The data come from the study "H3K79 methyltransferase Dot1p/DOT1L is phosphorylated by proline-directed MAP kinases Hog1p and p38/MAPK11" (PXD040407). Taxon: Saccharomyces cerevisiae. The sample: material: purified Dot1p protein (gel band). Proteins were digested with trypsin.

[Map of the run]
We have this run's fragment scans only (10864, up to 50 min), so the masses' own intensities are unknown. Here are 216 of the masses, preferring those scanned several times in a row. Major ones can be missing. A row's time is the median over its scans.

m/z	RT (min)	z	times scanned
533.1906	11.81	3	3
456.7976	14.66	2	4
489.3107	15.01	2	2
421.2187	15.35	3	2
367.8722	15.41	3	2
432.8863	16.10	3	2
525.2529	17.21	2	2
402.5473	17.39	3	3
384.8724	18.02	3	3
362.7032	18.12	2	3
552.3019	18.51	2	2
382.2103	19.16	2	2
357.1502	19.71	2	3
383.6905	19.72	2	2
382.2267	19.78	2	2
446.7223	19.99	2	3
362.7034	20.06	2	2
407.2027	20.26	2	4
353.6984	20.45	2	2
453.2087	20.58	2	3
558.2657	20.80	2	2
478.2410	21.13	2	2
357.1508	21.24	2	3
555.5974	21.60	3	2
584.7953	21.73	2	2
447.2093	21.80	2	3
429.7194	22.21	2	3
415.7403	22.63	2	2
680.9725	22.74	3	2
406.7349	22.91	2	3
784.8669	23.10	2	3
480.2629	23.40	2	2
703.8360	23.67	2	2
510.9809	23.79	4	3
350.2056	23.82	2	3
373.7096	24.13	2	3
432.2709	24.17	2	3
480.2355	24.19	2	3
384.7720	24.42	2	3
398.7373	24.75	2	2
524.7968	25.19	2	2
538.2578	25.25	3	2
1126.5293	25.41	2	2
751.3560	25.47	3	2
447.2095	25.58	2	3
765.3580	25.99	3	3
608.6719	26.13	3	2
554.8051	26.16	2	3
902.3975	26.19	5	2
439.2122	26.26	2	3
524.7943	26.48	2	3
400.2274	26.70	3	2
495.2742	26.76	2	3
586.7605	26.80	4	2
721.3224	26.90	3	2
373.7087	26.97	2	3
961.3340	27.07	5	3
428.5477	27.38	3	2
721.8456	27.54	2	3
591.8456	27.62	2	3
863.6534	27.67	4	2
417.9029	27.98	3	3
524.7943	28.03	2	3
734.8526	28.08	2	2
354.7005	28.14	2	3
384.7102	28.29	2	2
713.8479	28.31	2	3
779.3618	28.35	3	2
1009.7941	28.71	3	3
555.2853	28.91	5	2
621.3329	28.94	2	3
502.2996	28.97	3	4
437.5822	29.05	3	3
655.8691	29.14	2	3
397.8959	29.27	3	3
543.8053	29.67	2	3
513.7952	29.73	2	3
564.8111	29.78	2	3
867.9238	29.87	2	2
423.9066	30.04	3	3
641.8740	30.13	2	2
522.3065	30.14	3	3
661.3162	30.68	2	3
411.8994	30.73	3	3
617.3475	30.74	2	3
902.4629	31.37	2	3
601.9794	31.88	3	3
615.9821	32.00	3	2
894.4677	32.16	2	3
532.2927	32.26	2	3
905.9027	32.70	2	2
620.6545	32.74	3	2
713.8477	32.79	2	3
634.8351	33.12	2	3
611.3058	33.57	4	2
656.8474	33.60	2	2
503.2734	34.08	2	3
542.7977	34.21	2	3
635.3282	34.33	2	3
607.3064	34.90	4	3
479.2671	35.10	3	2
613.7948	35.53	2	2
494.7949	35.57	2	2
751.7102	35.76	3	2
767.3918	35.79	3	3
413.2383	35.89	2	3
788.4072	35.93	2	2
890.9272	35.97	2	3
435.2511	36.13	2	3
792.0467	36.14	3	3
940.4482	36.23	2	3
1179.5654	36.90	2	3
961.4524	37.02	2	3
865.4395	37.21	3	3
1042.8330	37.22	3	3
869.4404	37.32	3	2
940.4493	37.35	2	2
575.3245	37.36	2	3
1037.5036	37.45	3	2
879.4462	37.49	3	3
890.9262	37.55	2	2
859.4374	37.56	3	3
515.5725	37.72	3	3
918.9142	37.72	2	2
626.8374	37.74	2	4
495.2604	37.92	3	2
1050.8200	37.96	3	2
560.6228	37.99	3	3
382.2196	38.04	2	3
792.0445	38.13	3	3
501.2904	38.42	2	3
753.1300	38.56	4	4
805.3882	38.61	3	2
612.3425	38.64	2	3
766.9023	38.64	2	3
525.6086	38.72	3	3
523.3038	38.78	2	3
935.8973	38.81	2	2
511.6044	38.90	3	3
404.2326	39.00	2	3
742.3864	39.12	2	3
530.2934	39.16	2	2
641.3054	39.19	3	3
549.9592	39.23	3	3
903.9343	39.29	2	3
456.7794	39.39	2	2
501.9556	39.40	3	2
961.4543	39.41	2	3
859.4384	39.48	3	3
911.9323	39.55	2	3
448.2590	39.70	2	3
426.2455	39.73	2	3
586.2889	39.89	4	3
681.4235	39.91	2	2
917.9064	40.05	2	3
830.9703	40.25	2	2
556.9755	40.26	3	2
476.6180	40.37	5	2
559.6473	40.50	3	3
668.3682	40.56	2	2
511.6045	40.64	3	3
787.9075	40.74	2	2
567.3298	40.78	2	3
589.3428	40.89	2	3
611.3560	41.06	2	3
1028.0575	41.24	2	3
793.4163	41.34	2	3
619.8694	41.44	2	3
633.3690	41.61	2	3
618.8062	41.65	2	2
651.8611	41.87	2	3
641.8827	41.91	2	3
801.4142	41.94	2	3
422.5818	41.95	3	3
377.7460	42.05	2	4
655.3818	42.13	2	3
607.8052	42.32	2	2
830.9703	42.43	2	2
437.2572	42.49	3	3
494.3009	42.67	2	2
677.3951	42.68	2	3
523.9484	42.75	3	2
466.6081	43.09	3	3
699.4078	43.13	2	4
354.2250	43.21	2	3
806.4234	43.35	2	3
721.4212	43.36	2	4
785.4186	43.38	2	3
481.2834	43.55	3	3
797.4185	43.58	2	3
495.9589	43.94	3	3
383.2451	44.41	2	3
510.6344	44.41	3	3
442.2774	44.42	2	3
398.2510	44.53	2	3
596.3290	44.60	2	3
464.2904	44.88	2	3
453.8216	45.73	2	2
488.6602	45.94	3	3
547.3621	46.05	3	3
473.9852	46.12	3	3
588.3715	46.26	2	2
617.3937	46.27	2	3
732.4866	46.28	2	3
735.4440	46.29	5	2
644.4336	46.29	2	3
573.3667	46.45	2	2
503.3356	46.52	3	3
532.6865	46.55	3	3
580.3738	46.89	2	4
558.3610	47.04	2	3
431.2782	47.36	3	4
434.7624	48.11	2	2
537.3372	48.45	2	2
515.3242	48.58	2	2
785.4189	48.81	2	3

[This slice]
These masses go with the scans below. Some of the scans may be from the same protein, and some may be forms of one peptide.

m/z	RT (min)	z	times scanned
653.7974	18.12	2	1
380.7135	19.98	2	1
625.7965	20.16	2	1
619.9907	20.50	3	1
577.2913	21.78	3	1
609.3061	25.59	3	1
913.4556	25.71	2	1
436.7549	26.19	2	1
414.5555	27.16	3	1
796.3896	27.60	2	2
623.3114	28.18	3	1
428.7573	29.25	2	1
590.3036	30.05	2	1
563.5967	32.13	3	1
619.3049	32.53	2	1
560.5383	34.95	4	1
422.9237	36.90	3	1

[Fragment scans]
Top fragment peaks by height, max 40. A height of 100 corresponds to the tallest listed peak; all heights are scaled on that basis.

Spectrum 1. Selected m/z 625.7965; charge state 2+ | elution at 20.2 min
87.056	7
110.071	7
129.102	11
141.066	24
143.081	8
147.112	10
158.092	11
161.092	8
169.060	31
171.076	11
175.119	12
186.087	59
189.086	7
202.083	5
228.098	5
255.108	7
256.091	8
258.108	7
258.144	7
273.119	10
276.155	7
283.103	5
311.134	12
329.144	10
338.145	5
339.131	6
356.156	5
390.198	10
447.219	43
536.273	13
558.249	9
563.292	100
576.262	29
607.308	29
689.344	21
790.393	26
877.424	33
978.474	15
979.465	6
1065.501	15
Best candidate: ANSTSTLEGNEK [confident]
Annotated peaks:
87.056	7	imm(N)
110.071	7	?
129.102	11	y1-H2O
141.066	24	?
143.081	8	?
147.112	10	y1
158.092	11	a2
161.092	8	int(ST-CO)
169.060	31	b2-NH3
171.076	11	int(ST-H2O)
175.119	12	?
186.087	59	b2
189.086	7	int(ST)
202.083	5	int(NS)
228.098	5	?
255.108	7	b3-H2O
256.091	8	b3-NH3
258.108	7	?
258.144	7	y2-H2O
273.119	10	b3
276.155	7	y2
283.103	5	?
311.134	12	?
329.144	10	?
338.145	5	?
339.131	6	?
356.156	5	b4-H2O
390.198	10	y3
447.219	43	y4
536.273	13	?
558.249	9	y5-H2O
563.292	100	?
576.262	29	y5
607.308	29	?
689.344	21	y6
790.393	26	y7
877.424	33	y8
978.474	15	y9
979.465	6	?
1065.501	15	y10

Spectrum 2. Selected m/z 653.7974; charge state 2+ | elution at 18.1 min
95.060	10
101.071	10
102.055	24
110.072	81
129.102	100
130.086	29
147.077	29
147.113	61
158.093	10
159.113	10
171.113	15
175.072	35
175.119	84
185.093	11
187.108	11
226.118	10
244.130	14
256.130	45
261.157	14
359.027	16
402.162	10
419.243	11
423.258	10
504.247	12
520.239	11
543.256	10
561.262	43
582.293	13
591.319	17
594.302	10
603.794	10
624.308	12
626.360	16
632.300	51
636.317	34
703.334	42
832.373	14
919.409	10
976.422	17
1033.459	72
Best candidate: SSVGGSEAAGNENK [confident]
Annotated peaks:
95.060	10	?
101.071	10	?
102.055	24	imm(E)
110.072	81	?
129.102	100	y1-H2O
130.086	29	y1-NH3
147.077	29	a2
147.113	61	y1
158.093	10	?
159.113	10	int(SV-CO)
171.113	15	?
175.072	35	b2
175.119	84	?
185.093	11	?
187.108	11	int(SV)
226.118	10	?
244.130	14	y2-NH3
256.130	45	b3-H2O
261.157	14	y2
359.027	16	?
402.162	10	?
419.243	11	?
423.258	10	?
504.247	12	y4
520.239	11	?
543.256	10	y5-H2O
561.262	43	y5
582.293	13	?
591.319	17	?
594.302	10	?
603.794	10	?
624.308	12	?
626.360	16	?
632.300	51	y6
636.317	34	?
703.334	42	y7
832.373	14	y8
919.409	10	y9
976.422	17	y10
1033.459	72	y11

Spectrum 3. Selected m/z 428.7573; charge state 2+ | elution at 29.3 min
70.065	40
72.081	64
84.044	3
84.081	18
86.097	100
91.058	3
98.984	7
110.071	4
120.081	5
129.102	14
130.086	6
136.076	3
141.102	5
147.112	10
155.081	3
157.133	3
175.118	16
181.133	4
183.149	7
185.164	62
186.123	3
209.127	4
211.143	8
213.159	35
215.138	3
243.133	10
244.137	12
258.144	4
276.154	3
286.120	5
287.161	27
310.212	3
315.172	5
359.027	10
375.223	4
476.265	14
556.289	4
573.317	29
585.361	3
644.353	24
Best candidate: LVAPGMIR [confident]
Annotated peaks:
70.065	40	imm(P)
72.081	64	imm(V)
84.044	3	?
84.081	18	?
86.097	100	imm(L/I)
91.058	3	?
98.984	7	?
110.071	4	?
120.081	5	?
129.102	14	?
130.086	6	?
136.076	3	?
141.102	5	?
147.112	10	?
155.081	3	int(PG)
157.133	3	?
175.118	16	y1
181.133	4	?
183.149	7	?
185.164	62	a2
186.123	3	?
209.127	4	?
211.143	8	?
213.159	35	b2
215.138	3	?
243.133	10	?
244.137	12	?
258.144	4	?
276.154	3	?
286.120	5	int(PGM)
287.161	27	y5++
310.212	3	?
315.172	5	?
359.027	10	?
375.223	4	?
476.265	14	y4
556.289	4	y5-NH3
573.317	29	y5
585.361	3	?
644.353	24	y6

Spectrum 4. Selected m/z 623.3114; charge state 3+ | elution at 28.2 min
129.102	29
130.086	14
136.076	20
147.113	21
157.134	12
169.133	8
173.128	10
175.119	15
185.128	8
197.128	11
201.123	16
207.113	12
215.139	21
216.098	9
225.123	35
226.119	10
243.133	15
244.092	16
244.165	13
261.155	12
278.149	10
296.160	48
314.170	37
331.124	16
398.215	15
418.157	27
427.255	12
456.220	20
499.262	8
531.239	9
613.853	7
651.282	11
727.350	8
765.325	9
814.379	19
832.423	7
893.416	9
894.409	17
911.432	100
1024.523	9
Best candidate: (ac)-LSAISSQDLPSNNTHNK [probable]
Annotated peaks:
129.102	29	y1-H2O
130.086	14	y1-NH3
136.076	20	?
147.113	21	y1
157.134	12	int(AI-CO)
169.133	8	?
173.128	10	int(IS-CO)
175.119	15	?
185.128	8	int(AI)
197.128	11	?
201.123	16	int(IS)
207.113	12	?
215.139	21	a2
216.098	9	int(SQ)
225.123	35	b2-H2O
226.119	10	?
243.133	15	b2
244.092	16	int(QD)
244.165	13	?
261.155	12	y2
278.149	10	?
296.160	48	b3-H2O
314.170	37	b3
331.124	16	int(SQD)
398.215	15	y3
418.157	27	int(SSQD)
427.255	12	b4
456.220	20	y8++
499.262	8	y4
531.239	9	?
613.853	7	?
651.282	11	int(PSNNTH)
727.350	8	y6
765.325	9	?
814.379	19	y7
832.423	7	?
893.416	9	y8-H2O
894.409	17	y8-NH3
911.432	100	y8
1024.523	9	y9

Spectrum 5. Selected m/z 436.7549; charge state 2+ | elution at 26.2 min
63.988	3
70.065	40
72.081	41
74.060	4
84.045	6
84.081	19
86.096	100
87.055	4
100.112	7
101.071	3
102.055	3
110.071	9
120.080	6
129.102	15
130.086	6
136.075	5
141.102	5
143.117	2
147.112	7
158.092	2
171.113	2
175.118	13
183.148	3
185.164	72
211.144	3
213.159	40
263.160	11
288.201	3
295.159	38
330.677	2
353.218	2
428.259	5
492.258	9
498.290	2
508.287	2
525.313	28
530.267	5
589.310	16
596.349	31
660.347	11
Relative to scan 3, this peptide measures about 16.00 Da heavier. Recurring here: that scan's b2 and y1. Shifted by that mass, divided by the ion's charge: scan 3's y4 to 492.258, y5 to 589.310, y5++ to 295.159, y6 to 660.347.
Best candidate: LVAPGM(ox)IR [confident]
Annotated peaks:
63.988	3	?
70.065	40	imm(P)
72.081	41	imm(V)
74.060	4	?
84.045	6	?
84.081	19	?
86.096	100	imm(L/I)
87.055	4	?
100.112	7	?
101.071	3	?
102.055	3	?
110.071	9	?
120.080	6	?
129.102	15	?
130.086	6	?
136.075	5	?
141.102	5	?
143.117	2	int(VA-CO)
147.112	7	?
158.092	2	y1-NH3
171.113	2	int(VA)
175.118	13	y1
183.148	3	?
185.164	72	a2
211.144	3	?
213.159	40	b2
263.160	11	y5-CH4SO++
288.201	3	y2
295.159	38	y5++
330.677	2	y6++
353.218	2	?
428.259	5	y4-CH4SO
492.258	9	y4
498.290	2	?
508.287	2	?
525.313	28	y5-CH4SO
530.267	5	?
589.310	16	y5
596.349	31	y6-CH4SO
660.347	11	y6

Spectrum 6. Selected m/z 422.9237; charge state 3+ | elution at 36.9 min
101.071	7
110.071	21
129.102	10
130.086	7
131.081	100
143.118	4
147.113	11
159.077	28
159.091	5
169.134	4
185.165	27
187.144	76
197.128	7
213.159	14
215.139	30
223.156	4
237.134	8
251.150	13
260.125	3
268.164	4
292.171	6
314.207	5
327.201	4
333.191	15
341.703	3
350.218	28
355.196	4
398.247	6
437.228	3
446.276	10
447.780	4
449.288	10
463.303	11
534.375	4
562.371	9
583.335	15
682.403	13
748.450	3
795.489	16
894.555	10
Best candidate: SATLVLVHLWK [confident]
Annotated peaks:
101.071	7	?
110.071	21	imm(H)
129.102	10	y1-H2O
130.086	7	y1-NH3
131.081	100	a2
143.118	4	?
147.113	11	y1
159.077	28	b2
159.091	5	imm(W)
169.134	4	?
185.165	27	int(LV-CO)
187.144	76	int(TL-CO)
197.128	7	int(TL-H2O)
213.159	14	int(LV)
215.139	30	int(TL)
223.156	4	int(HL-CO)
237.134	8	int(VH)
251.150	13	int(HL)
260.125	3	b3
268.164	4	?
292.171	6	y4++
314.207	5	int(TLV)
327.201	4	?
333.191	15	y2
341.703	3	y5++
350.218	28	int(LVH)
355.196	4	b4-H2O
398.247	6	y6++
437.228	3	int(HLW)
446.276	10	y3
447.780	4	y7++
449.288	10	int(VLVH)
463.303	11	int(LVHL)
534.375	4	?
562.371	9	?
583.335	15	y4
682.403	13	y5
748.450	3	?
795.489	16	y6
894.555	10	y7

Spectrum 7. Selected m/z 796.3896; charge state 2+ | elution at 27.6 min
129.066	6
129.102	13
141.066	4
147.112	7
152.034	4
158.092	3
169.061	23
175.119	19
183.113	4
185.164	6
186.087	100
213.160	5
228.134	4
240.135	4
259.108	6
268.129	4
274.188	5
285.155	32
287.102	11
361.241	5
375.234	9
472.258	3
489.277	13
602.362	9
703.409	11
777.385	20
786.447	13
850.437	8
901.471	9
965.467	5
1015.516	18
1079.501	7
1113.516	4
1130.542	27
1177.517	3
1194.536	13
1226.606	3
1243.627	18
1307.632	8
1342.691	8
Best candidate: GQVLDNDM(ox)TLNTVR [confident]
Annotated peaks:
129.066	6	?
129.102	13	?
141.066	4	?
147.112	7	?
152.034	4	?
158.092	3	a2
169.061	23	b2-NH3
175.119	19	y1
183.113	4	?
185.164	6	int(VL-CO)
186.087	100	b2
213.160	5	int(VL)
228.134	4	int(QV)
240.135	4	?
259.108	6	?
268.129	4	b3-NH3
274.188	5	y2
285.155	32	b3
287.102	11	?
361.241	5	?
375.234	9	y3
472.258	3	?
489.277	13	y4
602.362	9	y5
703.409	11	y6
777.385	20	?
786.447	13	y7-CH4SO
850.437	8	y7
901.471	9	y8-CH4SO
965.467	5	y8
1015.516	18	y9-CH4SO
1079.501	7	?
1113.516	4	?
1130.542	27	y10-CH4SO
1177.517	3	y10-NH3
1194.536	13	y10
1226.606	3	?
1243.627	18	y11-CH4SO
1307.632	8	y11
1342.691	8	y12-CH4SO

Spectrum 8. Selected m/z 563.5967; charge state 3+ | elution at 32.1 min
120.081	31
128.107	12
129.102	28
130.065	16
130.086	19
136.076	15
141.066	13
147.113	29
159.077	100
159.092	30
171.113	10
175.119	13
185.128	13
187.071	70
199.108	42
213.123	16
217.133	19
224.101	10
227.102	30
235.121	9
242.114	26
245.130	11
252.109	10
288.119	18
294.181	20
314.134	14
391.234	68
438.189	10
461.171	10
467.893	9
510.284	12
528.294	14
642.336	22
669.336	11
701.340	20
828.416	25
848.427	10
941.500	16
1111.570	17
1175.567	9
Best candidate: DATPESM(ox)LWNHPFK [confident]
Annotated peaks:
120.081	31	imm(F)
128.107	12	?
129.102	28	y1-H2O
130.065	16	?
130.086	19	y1-NH3
136.076	15	?
141.066	13	?
147.113	29	y1
159.077	100	a2
159.092	30	imm(W)
171.113	10	int(TP-CO)
175.119	13	?
185.128	13	?
187.071	70	b2
199.108	42	int(TP)
213.123	16	?
217.133	19	int(PF-CO)
224.101	10	?
227.102	30	int(PE)
235.121	9	int(HP)
242.114	26	?
245.130	11	int(PF)
252.109	10	int(NH)
288.119	18	b3
294.181	20	y2
314.134	14	int(PES)
391.234	68	y3
438.189	10	int(WNH)
461.171	10	int(PESM(ox))
467.893	9	y11+++
510.284	12	y4-H2O
528.294	14	y4
642.336	22	y5
669.336	11	y11-CH4SO++
701.340	20	y11++
828.416	25	y6
848.427	10	?
941.500	16	y7
1111.570	17	y9-CH4SO
1175.567	9	y9

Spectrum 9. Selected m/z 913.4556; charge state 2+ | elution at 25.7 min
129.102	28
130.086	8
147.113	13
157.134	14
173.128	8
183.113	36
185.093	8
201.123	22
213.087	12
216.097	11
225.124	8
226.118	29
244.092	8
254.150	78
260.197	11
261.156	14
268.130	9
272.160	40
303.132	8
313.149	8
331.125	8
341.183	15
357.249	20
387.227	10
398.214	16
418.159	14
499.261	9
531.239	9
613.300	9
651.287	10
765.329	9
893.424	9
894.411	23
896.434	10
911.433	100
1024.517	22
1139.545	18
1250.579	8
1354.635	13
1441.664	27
Against scan 4, this peptide measures about 42.02 Da lighter. The peaks in common include scan 4's y1, y2, y3, y4, y8 and y9. Moved by the same mass: that scan's b2 to 201.123, b3 to 272.160.
Best candidate: LSAISSQDLPSNNTHNK [confident]
Annotated peaks:
129.102	28	y1-H2O
130.086	8	y1-NH3
147.113	13	y1
157.134	14	?
173.128	8	a2
183.113	36	b2-H2O
185.093	8	int(PS)
201.123	22	b2
213.087	12	?
216.097	11	int(SQ)
225.124	8	?
226.118	29	?
244.092	8	int(QD)
254.150	78	b3-H2O
260.197	11	?
261.156	14	y2
268.130	9	?
272.160	40	b3
303.132	8	int(SSQ)
313.149	8	?
331.125	8	int(SQD)
341.183	15	?
357.249	20	?
387.227	10	?
398.214	16	y3
418.159	14	int(SSQD)
499.261	9	y4
531.239	9	?
613.300	9	y5
651.287	10	int(PSNNTH)
765.329	9	?
893.424	9	y8-H2O
894.411	23	y8-NH3
896.434	10	?
911.433	100	y8
1024.517	22	y9
1139.545	18	y10
1250.579	8	y11-NH3
1354.635	13	y12
1441.664	27	y13

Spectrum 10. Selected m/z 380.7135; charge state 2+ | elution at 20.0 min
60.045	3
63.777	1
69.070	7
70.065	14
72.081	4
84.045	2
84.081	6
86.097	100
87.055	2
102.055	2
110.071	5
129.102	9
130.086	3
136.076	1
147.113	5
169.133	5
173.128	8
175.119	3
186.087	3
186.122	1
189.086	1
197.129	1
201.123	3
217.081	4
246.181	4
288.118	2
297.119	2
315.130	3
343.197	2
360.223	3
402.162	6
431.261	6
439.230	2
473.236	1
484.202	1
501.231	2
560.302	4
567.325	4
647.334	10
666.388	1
Best candidate: ISEANVK [probable]
Annotated peaks:
60.045	3	imm(S)
63.777	1	?
69.070	7	?
70.065	14	?
72.081	4	imm(V)
84.045	2	imm(E-H2O)
84.081	6	imm(K-NH3)
86.097	100	imm(L/I)
87.055	2	imm(N)
102.055	2	imm(E)
110.071	5	?
129.102	9	y1-H2O
130.086	3	y1-NH3
136.076	1	?
147.113	5	y1
169.133	5	?
173.128	8	a2
175.119	3	?
186.087	3	int(AN)
186.122	1	?
189.086	1	int(SE-CO)
197.129	1	?
201.123	3	b2
217.081	4	int(SE)
246.181	4	y2
288.118	2	int(SEA)
297.119	2	int(EAN-H2O)
315.130	3	int(EAN)
343.197	2	y3-NH3
360.223	3	y3
402.162	6	int(SEAN)
431.261	6	y4
439.230	2	?
473.236	1	?
484.202	1	?
501.231	2	?
560.302	4	y5
567.325	4	?
647.334	10	y6
666.388	1	?

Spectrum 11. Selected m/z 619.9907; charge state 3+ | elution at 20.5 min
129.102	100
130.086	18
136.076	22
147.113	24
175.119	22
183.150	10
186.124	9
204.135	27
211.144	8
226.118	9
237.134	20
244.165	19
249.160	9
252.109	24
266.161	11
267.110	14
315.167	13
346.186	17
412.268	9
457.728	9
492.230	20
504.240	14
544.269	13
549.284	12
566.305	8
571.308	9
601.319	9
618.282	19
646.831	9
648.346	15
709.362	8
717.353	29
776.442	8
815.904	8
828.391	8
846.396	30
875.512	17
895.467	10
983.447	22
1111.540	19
Best candidate: KVHNSPLVHEVNGNEGK [confident]
Annotated peaks:
129.102	100	y1-H2O
130.086	18	y1-NH3
136.076	22	?
147.113	24	y1
175.119	22	?
183.150	10	?
186.124	9	y2-H2O
204.135	27	y2
211.144	8	b2-NH3
226.118	9	?
237.134	20	int(VH)
244.165	19	?
249.160	9	?
252.109	24	int(HN)
266.161	11	?
267.110	14	int(HE)
315.167	13	y3-H2O
346.186	17	?
412.268	9	?
457.728	9	?
492.230	20	y9++
504.240	14	y5
544.269	13	y15+++
549.284	12	b5-NH3
566.305	8	b5
571.308	9	b10++
601.319	9	?
618.282	19	y6
646.831	9	y12++
648.346	15	?
709.362	8	?
717.353	29	y7
776.442	8	b7
815.904	8	y15++
828.391	8	y8-H2O
846.396	30	y8
875.512	17	b8
895.467	10	?
983.447	22	y9
1111.540	19	?

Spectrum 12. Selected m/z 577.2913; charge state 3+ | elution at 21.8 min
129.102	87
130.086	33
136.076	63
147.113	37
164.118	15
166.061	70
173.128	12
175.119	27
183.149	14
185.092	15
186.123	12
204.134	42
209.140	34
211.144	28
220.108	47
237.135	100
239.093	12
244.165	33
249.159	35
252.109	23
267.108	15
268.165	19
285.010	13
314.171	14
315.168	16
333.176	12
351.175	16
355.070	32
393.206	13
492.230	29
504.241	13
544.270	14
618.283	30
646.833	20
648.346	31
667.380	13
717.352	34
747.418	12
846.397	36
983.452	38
Against scan 11, the neutral mass is about 128.10 Da lighter. Shared peaks include that scan's y5, y6, y7, y8, y9, y9++, y12++ and y15+++. Moved by the same mass: scan 11's b7 to 648.346 (b6 here), b8 to 747.418 (b7 here).
Best candidate: VHNSPLVHEVNGNEGK [confident]
Annotated peaks:
129.102	87	y1-H2O
130.086	33	y1-NH3
136.076	63	?
147.113	37	y1
164.118	15	?
166.061	70	?
173.128	12	?
175.119	27	?
183.149	14	int(PL-CO)
185.092	15	int(SP)
186.123	12	y2-H2O
204.134	42	y2
209.140	34	a2
211.144	28	int(PL)
220.108	47	?
237.135	100	b2
239.093	12	?
244.165	33	?
249.159	35	?
252.109	23	int(HN)
267.108	15	int(HE)
268.165	19	?
285.010	13	?
314.171	14	?
315.168	16	y3-H2O
333.176	12	y3
351.175	16	b3
355.070	32	?
393.206	13	?
492.230	29	y9++
504.241	13	y5
544.270	14	y15+++
618.283	30	y6
646.833	20	y12++
648.346	31	b6
667.380	13	?
717.352	34	y7
747.418	12	b7
846.397	36	y8
983.452	38	y9

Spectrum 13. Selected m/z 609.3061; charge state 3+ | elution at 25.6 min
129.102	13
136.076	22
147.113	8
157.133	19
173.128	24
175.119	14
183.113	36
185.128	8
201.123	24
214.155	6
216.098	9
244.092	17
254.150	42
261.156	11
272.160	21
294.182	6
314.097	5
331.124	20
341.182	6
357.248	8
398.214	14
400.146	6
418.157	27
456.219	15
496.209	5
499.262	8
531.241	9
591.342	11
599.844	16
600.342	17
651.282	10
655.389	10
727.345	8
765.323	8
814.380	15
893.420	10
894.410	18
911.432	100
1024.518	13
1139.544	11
Same neutral mass as scan 9, in a different charge state and at about the same time. Recurring here: scan 9's b3, y1, y2, y3, y4, y8, y9 and y10.
Best candidate: LSAISSQDLPSNNTHNK [confident]
Annotated peaks:
129.102	13	y1-H2O
136.076	22	?
147.113	8	y1
157.133	19	int(AI-CO)
173.128	24	a2
175.119	14	?
183.113	36	b2-H2O
185.128	8	int(AI)
201.123	24	b2
214.155	6	?
216.098	9	int(SQ)
244.092	17	int(QD)
254.150	42	b3-H2O
261.156	11	y2
272.160	21	b3
294.182	6	?
314.097	5	?
331.124	20	int(SQD)
341.182	6	?
357.248	8	?
398.214	14	y3
400.146	6	?
418.157	27	int(SSQD)
456.219	15	y8++
496.209	5	?
499.262	8	y4
531.241	9	?
591.342	11	?
599.844	16	?
600.342	17	?
651.282	10	int(PSNNTH)
655.389	10	?
727.345	8	y6
765.323	8	?
814.380	15	y7
893.420	10	y8-H2O
894.410	18	y8-NH3
911.432	100	y8
1024.518	13	y9
1139.544	11	y10

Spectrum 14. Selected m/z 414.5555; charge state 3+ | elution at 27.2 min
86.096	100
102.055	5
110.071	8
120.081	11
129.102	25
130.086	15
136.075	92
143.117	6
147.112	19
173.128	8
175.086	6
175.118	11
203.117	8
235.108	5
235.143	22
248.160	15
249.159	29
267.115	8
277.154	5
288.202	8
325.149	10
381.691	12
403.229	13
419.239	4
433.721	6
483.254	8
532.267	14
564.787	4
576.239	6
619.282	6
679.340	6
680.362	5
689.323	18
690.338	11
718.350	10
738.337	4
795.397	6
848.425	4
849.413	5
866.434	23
Best candidate: LYVADRFETK [confident]
Annotated peaks:
86.096	100	imm(L/I)
102.055	5	imm(E)
110.071	8	?
120.081	11	imm(F)
129.102	25	y1-H2O
130.086	15	y1-NH3
136.075	92	imm(Y)
143.117	6	?
147.112	19	y1
173.128	8	?
175.086	6	?
175.118	11	?
203.117	8	?
235.108	5	?
235.143	22	?
248.160	15	y2
249.159	29	a2
267.115	8	?
277.154	5	b2
288.202	8	?
325.149	10	?
381.691	12	?
403.229	13	?
419.239	4	?
433.721	6	y7++
483.254	8	y8++
532.267	14	?
564.787	4	y9++
576.239	6	?
619.282	6	?
679.340	6	?
680.362	5	?
689.323	18	?
690.338	11	?
718.350	10	?
738.337	4	?
795.397	6	y6
848.425	4	b7-NH3
849.413	5	y7-NH3
866.434	23	y7

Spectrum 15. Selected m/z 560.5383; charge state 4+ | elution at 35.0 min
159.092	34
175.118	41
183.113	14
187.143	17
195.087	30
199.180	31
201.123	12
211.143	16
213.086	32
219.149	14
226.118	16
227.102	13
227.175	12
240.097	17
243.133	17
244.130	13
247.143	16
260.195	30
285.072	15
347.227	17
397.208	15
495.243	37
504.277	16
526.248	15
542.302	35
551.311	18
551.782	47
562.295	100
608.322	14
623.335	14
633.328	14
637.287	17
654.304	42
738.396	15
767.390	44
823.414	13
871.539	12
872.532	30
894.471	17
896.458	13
Best candidate: KKPEFM(ox)PDLLEQIQESYK [probable]
Annotated peaks:
159.092	34	?
175.118	41	?
183.113	14	?
187.143	17	?
195.087	30	?
199.180	31	?
201.123	12	?
211.143	16	?
213.086	32	?
219.149	14	?
226.118	16	?
227.102	13	?
227.175	12	?
240.097	17	?
243.133	17	?
244.130	13	?
247.143	16	?
260.195	30	?
285.072	15	?
347.227	17	?
397.208	15	y3
495.243	37	b8++
504.277	16	?
526.248	15	y4
542.302	35	?
551.311	18	?
551.782	47	b9++
562.295	100	?
608.322	14	b10++
623.335	14	?
633.328	14	?
637.287	17	y5-NH3
654.304	42	y5
738.396	15	?
767.390	44	y6
823.414	13	?
871.539	12	?
872.532	30	?
894.471	17	?
896.458	13	?

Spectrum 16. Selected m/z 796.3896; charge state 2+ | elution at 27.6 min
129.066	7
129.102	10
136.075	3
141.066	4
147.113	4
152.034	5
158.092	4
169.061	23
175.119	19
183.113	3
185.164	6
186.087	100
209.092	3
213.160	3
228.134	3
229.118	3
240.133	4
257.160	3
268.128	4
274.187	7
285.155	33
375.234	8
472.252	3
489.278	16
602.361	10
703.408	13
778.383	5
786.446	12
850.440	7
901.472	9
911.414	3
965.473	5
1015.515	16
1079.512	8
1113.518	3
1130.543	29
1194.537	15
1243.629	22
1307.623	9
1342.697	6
The same precursor as scan 7 and at about the same time. The peaks in common include that scan's y3, y4, y5, y6, y7, y8, y10 and y11.
Best candidate: GQVLDNDM(ox)TLNTVR [confident]
Annotated peaks:
129.066	7	?
129.102	10	?
136.075	3	?
141.066	4	?
147.113	4	?
152.034	5	?
158.092	4	a2
169.061	23	b2-NH3
175.119	19	y1
183.113	3	?
185.164	6	int(VL-CO)
186.087	100	b2
209.092	3	?
213.160	3	int(VL)
228.134	3	int(QV)
229.118	3	int(LD)
240.133	4	?
257.160	3	a3
268.128	4	b3-NH3
274.187	7	y2
285.155	33	b3
375.234	8	y3
472.252	3	y4-NH3
489.278	16	y4
602.361	10	y5
703.408	13	y6
778.383	5	?
786.446	12	y7-CH4SO
850.440	7	y7
901.472	9	y8-CH4SO
911.414	3	?
965.473	5	y8
1015.515	16	y9-CH4SO
1079.512	8	y9
1113.518	3	?
1130.543	29	y10-CH4SO
1194.537	15	y10
1243.629	22	y11-CH4SO
1307.623	9	y11
1342.697	6	y12-CH4SO

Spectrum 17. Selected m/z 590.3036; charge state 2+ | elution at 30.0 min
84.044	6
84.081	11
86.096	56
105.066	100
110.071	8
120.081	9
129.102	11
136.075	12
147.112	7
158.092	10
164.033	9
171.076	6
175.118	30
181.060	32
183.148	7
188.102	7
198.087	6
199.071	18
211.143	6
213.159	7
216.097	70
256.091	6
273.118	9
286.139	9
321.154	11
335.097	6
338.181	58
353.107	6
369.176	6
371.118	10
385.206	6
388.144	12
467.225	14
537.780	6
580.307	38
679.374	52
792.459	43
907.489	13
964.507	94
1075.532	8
Best candidate: SQGDIVLEYR [confident]
Annotated peaks:
84.044	6	imm(E-H2O)
84.081	11	?
86.096	56	imm(L/I)
105.066	100	?
110.071	8	?
120.081	9	?
129.102	11	?
136.075	12	imm(Y)
147.112	7	?
158.092	10	y1-NH3
164.033	9	?
171.076	6	?
175.118	30	y1
181.060	32	?
183.148	7	?
188.102	7	a2
198.087	6	b2-H2O
199.071	18	b2-NH3
211.143	6	?
213.159	7	int(IV)
216.097	70	b2
256.091	6	b3-NH3
273.118	9	b3
286.139	9	int(GDI)
321.154	11	y2-NH3
335.097	6	?
338.181	58	y2
353.107	6	?
369.176	6	?
371.118	10	b4-NH3
385.206	6	int(GDIV)
388.144	12	b4
467.225	14	y3
537.780	6	y9-H2O++
580.307	38	y4
679.374	52	y5
792.459	43	y6
907.489	13	y7
964.507	94	y8
1075.532	8	y9-NH3

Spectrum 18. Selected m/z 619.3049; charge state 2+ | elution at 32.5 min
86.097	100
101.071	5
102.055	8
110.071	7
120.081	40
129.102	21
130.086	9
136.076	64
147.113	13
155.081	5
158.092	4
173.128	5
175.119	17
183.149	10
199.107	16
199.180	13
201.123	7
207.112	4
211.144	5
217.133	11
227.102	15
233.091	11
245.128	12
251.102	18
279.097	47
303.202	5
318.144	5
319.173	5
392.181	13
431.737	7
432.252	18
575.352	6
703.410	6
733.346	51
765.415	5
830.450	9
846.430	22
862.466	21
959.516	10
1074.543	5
Best candidate: YDLIDGELGSR [confident]
Annotated peaks:
86.097	100	imm(L/I)
101.071	5	?
102.055	8	imm(E)
110.071	7	?
120.081	40	?
129.102	21	?
130.086	9	?
136.076	64	imm(Y)
147.113	13	?
155.081	5	?
158.092	4	y1-NH3
173.128	5	?
175.119	17	y1
183.149	10	?
199.107	16	?
199.180	13	?
201.123	7	?
207.112	4	?
211.144	5	?
217.133	11	?
227.102	15	?
233.091	11	?
245.128	12	?
251.102	18	a2
279.097	47	b2
303.202	5	?
318.144	5	?
319.173	5	y3
392.181	13	b3
431.737	7	?
432.252	18	y4
575.352	6	?
703.410	6	?
733.346	51	y7
765.415	5	?
830.450	9	?
846.430	22	y8
862.466	21	?
959.516	10	y9
1074.543	5	y10

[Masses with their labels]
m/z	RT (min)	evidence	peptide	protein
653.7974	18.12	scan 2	SSVGGSEAAGNENK	DUF1
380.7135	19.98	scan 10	ISEANVK	DUF1
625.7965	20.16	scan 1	ANSTSTLEGNEK	DUF1
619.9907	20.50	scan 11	KVHNSPLVHEVNGNEGK	DUF1
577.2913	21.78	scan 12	VHNSPLVHEVNGNEGK	DUF1
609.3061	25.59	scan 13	LSAISSQDLPSNNTHNK	DUF1
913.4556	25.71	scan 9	LSAISSQDLPSNNTHNK	DUF1
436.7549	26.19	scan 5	LVAPGM(ox)IR	DUF1
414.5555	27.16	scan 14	LYVADRFETK	DUF1
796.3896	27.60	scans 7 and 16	GQVLDNDM(ox)TLNTVR	DUF1
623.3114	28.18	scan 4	(ac)-LSAISSQDLPSNNTHNK	DUF1
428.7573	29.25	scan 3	LVAPGMIR	DUF1
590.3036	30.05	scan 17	SQGDIVLEYR	DUF1
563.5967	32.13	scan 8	DATPESM(ox)LWNHPFK	DUF1
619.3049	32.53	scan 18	YDLIDGELGSR	DUF1
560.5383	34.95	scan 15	KKPEFM(ox)PDLLEQIQESYK	DUF1
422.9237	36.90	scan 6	SATLVLVHLWK	DUF1

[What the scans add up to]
- Scans 1, 2, 3, 4, 5, 6, 7, 8, 9, 10, 11, 12, 13, 14, 15, 16, 17 and 18: 14 peptides of DUB-associated factor 1 (DUF1, Q99247). These scans cover residues 726-739, 744-760, 769-798, 832-842, 894-904, 947-960, 1021-1035, 1041-1050, 1070-1083, 1089-1098 and 1100-1116 of its 1116 residues.